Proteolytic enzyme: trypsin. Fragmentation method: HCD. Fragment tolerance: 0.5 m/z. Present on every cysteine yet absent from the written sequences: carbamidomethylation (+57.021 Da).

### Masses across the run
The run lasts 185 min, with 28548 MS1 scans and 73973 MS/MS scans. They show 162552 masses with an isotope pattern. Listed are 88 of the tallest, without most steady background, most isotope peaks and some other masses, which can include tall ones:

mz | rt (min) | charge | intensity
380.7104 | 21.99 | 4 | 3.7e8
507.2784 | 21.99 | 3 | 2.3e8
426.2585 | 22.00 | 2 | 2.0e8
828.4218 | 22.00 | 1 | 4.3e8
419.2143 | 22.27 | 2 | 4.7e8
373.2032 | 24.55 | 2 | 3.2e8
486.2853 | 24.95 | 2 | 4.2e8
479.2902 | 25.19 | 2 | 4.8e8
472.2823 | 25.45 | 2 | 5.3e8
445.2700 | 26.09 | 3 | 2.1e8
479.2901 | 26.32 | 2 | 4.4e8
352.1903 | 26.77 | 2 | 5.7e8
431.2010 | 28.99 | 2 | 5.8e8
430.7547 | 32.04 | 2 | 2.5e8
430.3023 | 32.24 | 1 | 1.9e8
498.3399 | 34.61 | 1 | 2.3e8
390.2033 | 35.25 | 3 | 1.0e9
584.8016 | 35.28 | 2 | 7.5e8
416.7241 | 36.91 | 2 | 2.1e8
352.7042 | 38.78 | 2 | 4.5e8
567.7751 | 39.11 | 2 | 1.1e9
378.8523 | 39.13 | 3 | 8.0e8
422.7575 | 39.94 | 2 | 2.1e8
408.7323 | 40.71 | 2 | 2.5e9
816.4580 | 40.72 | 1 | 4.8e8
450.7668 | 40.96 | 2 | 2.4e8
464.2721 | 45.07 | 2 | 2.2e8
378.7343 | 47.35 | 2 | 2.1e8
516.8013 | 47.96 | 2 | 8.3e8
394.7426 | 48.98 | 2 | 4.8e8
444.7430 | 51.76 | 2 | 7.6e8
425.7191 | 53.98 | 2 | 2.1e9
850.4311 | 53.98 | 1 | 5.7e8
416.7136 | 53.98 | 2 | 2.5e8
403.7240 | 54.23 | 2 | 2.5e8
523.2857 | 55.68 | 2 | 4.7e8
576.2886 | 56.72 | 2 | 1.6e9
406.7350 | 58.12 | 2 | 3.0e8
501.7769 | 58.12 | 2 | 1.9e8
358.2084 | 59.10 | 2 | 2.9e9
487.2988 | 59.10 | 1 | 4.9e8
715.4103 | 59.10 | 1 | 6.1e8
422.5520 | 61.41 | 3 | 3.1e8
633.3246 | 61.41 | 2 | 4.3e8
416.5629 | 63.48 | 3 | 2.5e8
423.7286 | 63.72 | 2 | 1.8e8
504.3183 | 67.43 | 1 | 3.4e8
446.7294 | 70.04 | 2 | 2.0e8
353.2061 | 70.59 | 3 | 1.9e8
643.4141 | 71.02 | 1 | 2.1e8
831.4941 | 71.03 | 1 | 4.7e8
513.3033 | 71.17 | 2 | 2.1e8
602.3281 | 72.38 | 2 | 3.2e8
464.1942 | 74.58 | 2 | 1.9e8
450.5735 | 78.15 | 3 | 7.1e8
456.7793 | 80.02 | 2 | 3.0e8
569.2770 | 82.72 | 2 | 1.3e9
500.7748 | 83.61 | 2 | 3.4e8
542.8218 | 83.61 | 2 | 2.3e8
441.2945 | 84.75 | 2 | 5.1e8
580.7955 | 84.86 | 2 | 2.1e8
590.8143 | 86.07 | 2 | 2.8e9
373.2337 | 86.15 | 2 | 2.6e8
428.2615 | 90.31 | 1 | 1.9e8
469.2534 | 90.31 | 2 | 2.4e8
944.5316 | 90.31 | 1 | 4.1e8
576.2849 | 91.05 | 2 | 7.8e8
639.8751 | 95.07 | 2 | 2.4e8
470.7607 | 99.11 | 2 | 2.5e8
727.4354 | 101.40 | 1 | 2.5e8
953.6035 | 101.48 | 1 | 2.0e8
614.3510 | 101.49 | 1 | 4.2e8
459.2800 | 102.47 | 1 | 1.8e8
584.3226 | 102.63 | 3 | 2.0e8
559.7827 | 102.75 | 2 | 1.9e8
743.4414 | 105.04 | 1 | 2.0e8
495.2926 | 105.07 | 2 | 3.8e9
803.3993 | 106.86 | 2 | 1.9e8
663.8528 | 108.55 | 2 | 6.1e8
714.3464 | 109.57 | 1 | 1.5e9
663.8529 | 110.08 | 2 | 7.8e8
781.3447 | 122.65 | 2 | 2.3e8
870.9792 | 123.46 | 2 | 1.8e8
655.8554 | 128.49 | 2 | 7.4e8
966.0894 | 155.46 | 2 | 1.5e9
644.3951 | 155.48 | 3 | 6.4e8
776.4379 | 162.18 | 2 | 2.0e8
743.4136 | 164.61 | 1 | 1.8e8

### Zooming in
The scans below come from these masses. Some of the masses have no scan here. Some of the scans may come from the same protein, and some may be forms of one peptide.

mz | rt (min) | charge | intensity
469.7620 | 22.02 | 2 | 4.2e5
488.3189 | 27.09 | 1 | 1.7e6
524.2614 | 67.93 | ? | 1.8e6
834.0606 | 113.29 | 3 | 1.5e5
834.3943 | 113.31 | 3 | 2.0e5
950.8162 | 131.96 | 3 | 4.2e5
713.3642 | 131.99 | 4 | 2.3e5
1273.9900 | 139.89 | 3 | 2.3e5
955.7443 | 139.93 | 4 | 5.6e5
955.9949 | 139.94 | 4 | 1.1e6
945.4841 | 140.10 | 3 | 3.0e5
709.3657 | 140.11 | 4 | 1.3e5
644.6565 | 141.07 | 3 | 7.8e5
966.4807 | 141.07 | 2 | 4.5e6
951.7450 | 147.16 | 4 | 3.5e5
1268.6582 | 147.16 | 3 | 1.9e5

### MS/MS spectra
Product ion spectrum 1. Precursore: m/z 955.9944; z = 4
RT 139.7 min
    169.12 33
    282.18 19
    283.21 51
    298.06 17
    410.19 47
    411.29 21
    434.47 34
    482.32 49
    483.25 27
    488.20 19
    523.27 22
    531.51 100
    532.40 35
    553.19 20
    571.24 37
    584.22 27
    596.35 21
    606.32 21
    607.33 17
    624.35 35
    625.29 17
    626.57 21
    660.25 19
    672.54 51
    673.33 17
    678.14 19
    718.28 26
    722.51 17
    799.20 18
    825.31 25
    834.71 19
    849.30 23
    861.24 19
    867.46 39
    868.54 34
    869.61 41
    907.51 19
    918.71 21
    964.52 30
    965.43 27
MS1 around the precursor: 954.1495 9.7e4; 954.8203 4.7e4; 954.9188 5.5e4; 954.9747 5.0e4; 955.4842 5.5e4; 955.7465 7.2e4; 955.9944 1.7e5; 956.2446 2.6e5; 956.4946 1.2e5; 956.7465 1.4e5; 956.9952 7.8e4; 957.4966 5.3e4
Top hit: KPSLLYEGFESPTM(ox)ASVPALQLTPANPPPPEVSNPK selected as M+1 [medium]
Fragment assignments: 434.47 y8++ | 531.51 y10++ | 626.57 b11++ | 672.54 y13++ | 799.20 b14++ | 867.46 y8 | 964.52 y9

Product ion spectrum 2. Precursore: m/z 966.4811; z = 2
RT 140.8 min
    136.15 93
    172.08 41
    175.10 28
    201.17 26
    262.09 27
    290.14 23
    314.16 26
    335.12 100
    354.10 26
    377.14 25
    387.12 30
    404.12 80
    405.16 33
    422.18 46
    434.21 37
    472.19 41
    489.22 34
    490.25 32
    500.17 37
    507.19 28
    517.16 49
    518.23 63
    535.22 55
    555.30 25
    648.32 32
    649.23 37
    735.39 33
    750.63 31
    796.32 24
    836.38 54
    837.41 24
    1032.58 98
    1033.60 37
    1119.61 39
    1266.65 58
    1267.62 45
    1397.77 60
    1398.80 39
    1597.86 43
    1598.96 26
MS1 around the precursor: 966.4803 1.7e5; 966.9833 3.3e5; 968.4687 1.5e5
Top hit: NGYSLMFSPVTSLTTASR [high]
Fragment assignments: 136.15 Imm-Y | 172.08 b2 | 175.10 y1 | 262.09 y2 | 335.12 b3 | 404.12 b4-H2O | 422.18 b4 | 434.21 y4 | 507.19 a5 | 517.16 b5-H2O or y10++ | 518.23 b5-NH3 or y5-NH3 | 535.22 b5 or y5 | 648.32 y6 or b6-H2O | 649.23 b6-NH3 | 735.39 y7 | 796.32 b7-NH3 | 836.38 y8 | 837.41 y8 M+1 | 1032.58 y10 | 1033.60 y10 M+1 | 1119.61 y11 | 1266.65 y12 | 1267.62 y12 M+1 | 1397.77 y13 | 1398.80 y13 M+1 | 1597.86 y15 | 1598.96 y15 M+1

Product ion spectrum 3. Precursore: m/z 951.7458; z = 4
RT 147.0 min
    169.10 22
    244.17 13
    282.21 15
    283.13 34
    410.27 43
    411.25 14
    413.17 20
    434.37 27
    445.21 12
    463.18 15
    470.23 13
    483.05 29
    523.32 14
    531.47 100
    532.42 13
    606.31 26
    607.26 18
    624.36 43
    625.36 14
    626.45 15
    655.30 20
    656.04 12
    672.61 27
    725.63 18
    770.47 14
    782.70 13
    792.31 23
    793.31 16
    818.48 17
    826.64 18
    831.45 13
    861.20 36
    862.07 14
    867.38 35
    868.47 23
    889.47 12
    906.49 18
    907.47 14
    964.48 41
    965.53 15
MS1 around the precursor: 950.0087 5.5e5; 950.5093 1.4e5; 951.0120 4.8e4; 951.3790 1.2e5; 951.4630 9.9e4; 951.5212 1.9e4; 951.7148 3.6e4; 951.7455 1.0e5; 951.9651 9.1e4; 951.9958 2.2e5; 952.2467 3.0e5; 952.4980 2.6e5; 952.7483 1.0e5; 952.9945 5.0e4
Top hit: KPSLLYEGFESPTMASVPALQLTPANPPPPEVSNPK [fairly high]
Fragment assignments: 244.17 y2 | 434.37 y8++ | 445.21 y4 | 483.05 y9++ | 531.47 y10++ | 626.45 b11++ | 655.30 y6-H2O | 672.61 y13++ | 725.63 b13++ | 770.47 y7 | 826.64 b15++ | 831.45 b7 | 867.38 y8 | 868.47 y8 M+1 | 964.48 y9 | 965.53 y9 M+1

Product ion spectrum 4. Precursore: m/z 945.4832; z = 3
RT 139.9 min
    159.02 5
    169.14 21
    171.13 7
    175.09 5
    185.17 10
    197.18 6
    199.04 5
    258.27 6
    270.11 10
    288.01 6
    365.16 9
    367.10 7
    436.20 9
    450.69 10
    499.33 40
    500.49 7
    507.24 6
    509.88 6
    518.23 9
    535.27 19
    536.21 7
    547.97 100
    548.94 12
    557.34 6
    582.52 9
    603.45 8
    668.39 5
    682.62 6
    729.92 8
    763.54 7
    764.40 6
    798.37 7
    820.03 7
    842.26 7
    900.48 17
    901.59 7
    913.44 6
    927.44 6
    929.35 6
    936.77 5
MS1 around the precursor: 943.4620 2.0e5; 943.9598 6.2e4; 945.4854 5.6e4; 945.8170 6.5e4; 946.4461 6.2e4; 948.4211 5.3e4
Top hit: VPPLQPMGPTCPTPAPVPPPEAPSPFR [fairly high]
Fragment assignments: 169.14 a2 | 175.09 y1 | 197.18 b2 | 450.69 y8++ | 499.33 y9++ | 518.23 b5-NH3 | 535.27 b5 | 536.21 b5 M+1 | 547.97 y10++ | 603.45 y5 | 729.92 y14++ | 763.54 b7 | 900.48 y8 | 901.59 y8 M+1

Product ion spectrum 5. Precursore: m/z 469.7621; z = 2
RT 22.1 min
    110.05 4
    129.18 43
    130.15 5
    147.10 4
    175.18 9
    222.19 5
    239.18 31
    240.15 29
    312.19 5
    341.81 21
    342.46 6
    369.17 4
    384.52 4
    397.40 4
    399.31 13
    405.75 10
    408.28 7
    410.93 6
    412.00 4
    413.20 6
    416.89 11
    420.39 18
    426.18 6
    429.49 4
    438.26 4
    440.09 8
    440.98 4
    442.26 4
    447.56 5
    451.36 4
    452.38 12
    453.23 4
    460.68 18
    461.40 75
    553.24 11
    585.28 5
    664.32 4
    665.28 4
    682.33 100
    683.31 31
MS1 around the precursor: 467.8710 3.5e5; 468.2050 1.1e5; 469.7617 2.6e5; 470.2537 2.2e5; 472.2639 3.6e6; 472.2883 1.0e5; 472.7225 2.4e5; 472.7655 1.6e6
Top hit: QKPSVHSR [high]
Fragment assignments: 110.05 Imm-H | 175.18 y1 | 239.18 b2-H2O | 341.81 y6++ | 399.31 y3 | 405.75 y7++ | 460.68 parent-H2O++ | 585.28 y5 | 664.32 y6-H2O | 682.33 y6 | 683.31 y6 M+1

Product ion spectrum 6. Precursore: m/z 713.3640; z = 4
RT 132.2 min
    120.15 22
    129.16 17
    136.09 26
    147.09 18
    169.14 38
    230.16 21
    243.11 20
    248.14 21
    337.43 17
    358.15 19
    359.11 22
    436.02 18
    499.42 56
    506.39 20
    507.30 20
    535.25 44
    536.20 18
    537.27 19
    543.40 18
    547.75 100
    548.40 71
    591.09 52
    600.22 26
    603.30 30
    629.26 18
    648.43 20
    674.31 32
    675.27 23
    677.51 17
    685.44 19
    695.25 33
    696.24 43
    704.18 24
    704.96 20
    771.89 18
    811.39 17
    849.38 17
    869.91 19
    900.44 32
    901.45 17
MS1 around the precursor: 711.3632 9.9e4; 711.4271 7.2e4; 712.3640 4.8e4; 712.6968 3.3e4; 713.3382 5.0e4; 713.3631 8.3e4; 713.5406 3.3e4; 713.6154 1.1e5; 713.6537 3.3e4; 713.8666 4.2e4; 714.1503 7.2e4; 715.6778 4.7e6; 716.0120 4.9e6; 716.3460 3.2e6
Against scan 4, this peptide measures about 16.00 Da heavier. Shared peaks include scan 4's b5, y5, y8, y9++ and y10++.
Top hit: VPPLQPM(ox)GPTCPTPAPVPPPEAPSPFR [fairly high]
Fragment assignments: 120.15 Imm-F | 169.14 a2 | 499.42 y9++ | 506.39 y4 | 535.25 b5 | 536.20 b5 M+1 | 547.75 y10++ | 603.30 y5 | 674.31 y6 | 869.91 b17-H2O++ | 900.44 y8 | 901.45 y8 M+1

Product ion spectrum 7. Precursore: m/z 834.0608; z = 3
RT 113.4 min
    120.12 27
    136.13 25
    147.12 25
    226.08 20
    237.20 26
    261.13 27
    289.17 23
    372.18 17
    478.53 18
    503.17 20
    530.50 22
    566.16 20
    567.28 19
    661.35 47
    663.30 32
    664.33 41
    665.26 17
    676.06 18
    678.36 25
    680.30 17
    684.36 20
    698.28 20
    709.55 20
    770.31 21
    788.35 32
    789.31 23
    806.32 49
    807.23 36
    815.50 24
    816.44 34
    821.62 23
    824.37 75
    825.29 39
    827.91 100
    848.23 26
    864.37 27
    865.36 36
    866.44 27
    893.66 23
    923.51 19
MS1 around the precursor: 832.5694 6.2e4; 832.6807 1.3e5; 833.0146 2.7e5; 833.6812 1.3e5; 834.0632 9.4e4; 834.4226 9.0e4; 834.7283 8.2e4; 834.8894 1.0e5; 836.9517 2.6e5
Top hit: TYDGPGSQPVICQSSVYGTLENK [fairly high]
Fragment assignments: 136.13 Imm-Y | 147.12 y1 | 237.20 a2 | 261.13 y2 | 372.18 y3-H2O | 503.17 y4 | 661.35 y6 | 678.36 b7 | 684.36 y12-H2O++ | 788.35 b8-H2O | 806.32 b8 | 824.37 y7 | 825.29 y7 M+1 | 827.91 parent-H2O+++ | 848.23 y15++ | 923.51 y8

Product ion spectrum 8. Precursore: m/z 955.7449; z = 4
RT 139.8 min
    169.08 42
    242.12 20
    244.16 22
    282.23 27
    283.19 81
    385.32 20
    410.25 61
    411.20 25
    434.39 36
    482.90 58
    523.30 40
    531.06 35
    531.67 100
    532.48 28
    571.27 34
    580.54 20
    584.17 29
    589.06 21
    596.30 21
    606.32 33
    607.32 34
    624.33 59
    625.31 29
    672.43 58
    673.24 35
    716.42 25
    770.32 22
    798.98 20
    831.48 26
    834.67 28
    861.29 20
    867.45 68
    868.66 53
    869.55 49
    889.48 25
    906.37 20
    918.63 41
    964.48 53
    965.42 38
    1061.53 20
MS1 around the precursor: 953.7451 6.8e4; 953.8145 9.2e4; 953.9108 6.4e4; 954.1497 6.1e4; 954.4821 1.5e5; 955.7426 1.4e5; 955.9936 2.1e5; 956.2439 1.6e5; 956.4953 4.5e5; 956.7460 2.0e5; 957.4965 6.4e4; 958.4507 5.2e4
Compared with scan 3, the neutral mass is about 16.00 Da heavier. Shared peaks include scan 3's b7, y2, y7, y8, y8++, y9, y9++ and y13++. Moved by the same mass, divided by the ion's charge: scan 3's b15++ to 834.67.
Top hit: KPSLLYEGFESPTM(ox)ASVPALQLTPANPPPPEVSNPK [fairly high]
Fragment assignments: 244.16 y2 | 434.39 y8++ | 482.90 y9++ | 672.43 y13++ | 770.32 y7 | 798.98 b14++ | 831.48 b7 | 834.67 b15++ | 867.45 y8 | 964.48 y9 | 965.42 y9 M+1 | 1061.53 y10

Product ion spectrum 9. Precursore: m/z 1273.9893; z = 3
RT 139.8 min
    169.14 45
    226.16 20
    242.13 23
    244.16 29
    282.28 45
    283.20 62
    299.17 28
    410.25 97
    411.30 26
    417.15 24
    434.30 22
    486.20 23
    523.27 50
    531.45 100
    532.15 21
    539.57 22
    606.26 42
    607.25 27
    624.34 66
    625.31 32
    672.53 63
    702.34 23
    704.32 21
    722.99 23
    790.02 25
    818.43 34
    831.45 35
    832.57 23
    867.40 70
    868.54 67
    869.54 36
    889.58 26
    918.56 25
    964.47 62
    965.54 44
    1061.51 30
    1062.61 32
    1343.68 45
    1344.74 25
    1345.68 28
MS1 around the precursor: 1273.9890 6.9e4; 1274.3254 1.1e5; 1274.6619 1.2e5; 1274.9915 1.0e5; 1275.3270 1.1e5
Same neutral mass as scan 8, at another charge and at about the same time. The peaks in common include scan 8's b7, y2, y8, y8++, y9, y10 and y13++.
Top hit: KPSLLYEGFESPTM(ox)ASVPALQLTPANPPPPEVSNPK [fairly high]
Fragment assignments: 226.16 b2 | 244.16 y2 | 434.30 y8++ | 531.45 y10++ | 672.53 y13++ | 702.34 b6 | 722.99 y14++ | 790.02 b14-H2O++ | 831.45 b7 | 832.57 b7 M+1 | 867.40 y8 | 918.56 b17-H2O++ | 964.47 y9 | 965.54 y9 M+1 | 1061.51 y10 | 1343.68 y13 | 1344.74 y13 M+1

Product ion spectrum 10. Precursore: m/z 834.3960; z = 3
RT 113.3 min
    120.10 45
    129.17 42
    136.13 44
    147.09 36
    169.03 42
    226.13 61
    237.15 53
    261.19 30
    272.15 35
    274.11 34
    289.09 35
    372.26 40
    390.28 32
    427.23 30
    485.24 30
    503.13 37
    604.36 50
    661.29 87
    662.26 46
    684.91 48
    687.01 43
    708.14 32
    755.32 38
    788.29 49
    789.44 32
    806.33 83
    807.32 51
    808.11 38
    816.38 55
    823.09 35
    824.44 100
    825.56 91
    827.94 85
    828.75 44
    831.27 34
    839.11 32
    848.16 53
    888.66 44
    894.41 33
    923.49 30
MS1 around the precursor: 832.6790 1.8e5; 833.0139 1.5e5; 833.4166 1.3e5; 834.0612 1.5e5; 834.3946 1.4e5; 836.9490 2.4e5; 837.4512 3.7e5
Top hit: TYDGPGSQPVICQSSVYGTLENK selected as M+1 [fairly high]
Fragment assignments: 136.13 Imm-Y | 147.09 y1 | 237.15 a2 | 261.19 y2 | 390.28 y3 | 485.24 y4-H2O | 604.36 y5 | 661.29 y6 | 662.26 y6 M+1 | 788.29 b8-H2O | 806.33 b8 | 807.32 b8 M+1 | 824.44 y7 | 839.11 b16++ | 848.16 y15++ | 923.49 y8

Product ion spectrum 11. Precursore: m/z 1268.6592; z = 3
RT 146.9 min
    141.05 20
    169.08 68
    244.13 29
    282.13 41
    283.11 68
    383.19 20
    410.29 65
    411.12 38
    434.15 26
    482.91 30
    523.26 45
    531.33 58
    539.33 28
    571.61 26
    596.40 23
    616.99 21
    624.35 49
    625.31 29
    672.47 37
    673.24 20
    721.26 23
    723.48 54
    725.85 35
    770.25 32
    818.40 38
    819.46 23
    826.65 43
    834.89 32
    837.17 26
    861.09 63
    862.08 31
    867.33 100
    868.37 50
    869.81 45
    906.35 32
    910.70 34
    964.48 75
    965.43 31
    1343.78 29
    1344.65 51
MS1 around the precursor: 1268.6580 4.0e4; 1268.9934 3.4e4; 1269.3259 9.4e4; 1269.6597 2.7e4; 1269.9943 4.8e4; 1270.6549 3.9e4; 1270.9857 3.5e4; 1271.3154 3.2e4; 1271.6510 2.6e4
Same neutral mass as scan 3, in a different charge state and at about the same time. Recurring here: that scan's y2, y7, y8, y8++, y9, y9++, y10++ and y13++.
Top hit: KPSLLYEGFESPTMASVPALQLTPANPPPPEVSNPK [fairly high]
Fragment assignments: 244.13 y2 | 434.15 y8++ | 482.91 y9++ | 531.33 y10++ | 539.33 b5 | 672.47 y13++ | 770.25 y7 | 826.65 b15++ | 867.33 y8 | 868.37 y8 M+1 | 869.81 b16++ | 964.48 y9 | 965.43 y9 M+1 | 1343.78 y13

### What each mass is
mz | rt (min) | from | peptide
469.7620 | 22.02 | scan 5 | QKPSVHSR
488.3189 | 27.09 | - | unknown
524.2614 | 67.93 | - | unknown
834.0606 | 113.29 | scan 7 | TYDGPGSQPVICQSSVYGTLENK
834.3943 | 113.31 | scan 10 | TYDGPGSQPVICQSSVYGTLENK selected as M+1
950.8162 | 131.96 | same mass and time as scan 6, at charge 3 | VPPLQPM(ox)GPTCPTPAPVPPPEAPSPFR
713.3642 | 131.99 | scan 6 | VPPLQPM(ox)GPTCPTPAPVPPPEAPSPFR
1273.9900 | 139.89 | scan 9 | KPSLLYEGFESPTM(ox)ASVPALQLTPANPPPPEVSNPK
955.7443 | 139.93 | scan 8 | KPSLLYEGFESPTM(ox)ASVPALQLTPANPPPPEVSNPK
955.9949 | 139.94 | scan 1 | KPSLLYEGFESPTM(ox)ASVPALQLTPANPPPPEVSNPK selected as M+1 (uncertain)
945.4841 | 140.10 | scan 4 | VPPLQPMGPTCPTPAPVPPPEAPSPFR
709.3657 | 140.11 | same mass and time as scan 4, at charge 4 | VPPLQPMGPTCPTPAPVPPPEAPSPFR
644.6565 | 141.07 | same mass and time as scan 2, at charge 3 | NGYSLMFSPVTSLTTASR
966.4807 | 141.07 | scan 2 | NGYSLMFSPVTSLTTASR
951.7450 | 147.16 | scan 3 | KPSLLYEGFESPTMASVPALQLTPANPPPPEVSNPK
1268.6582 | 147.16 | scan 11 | KPSLLYEGFESPTMASVPALQLTPANPPPPEVSNPK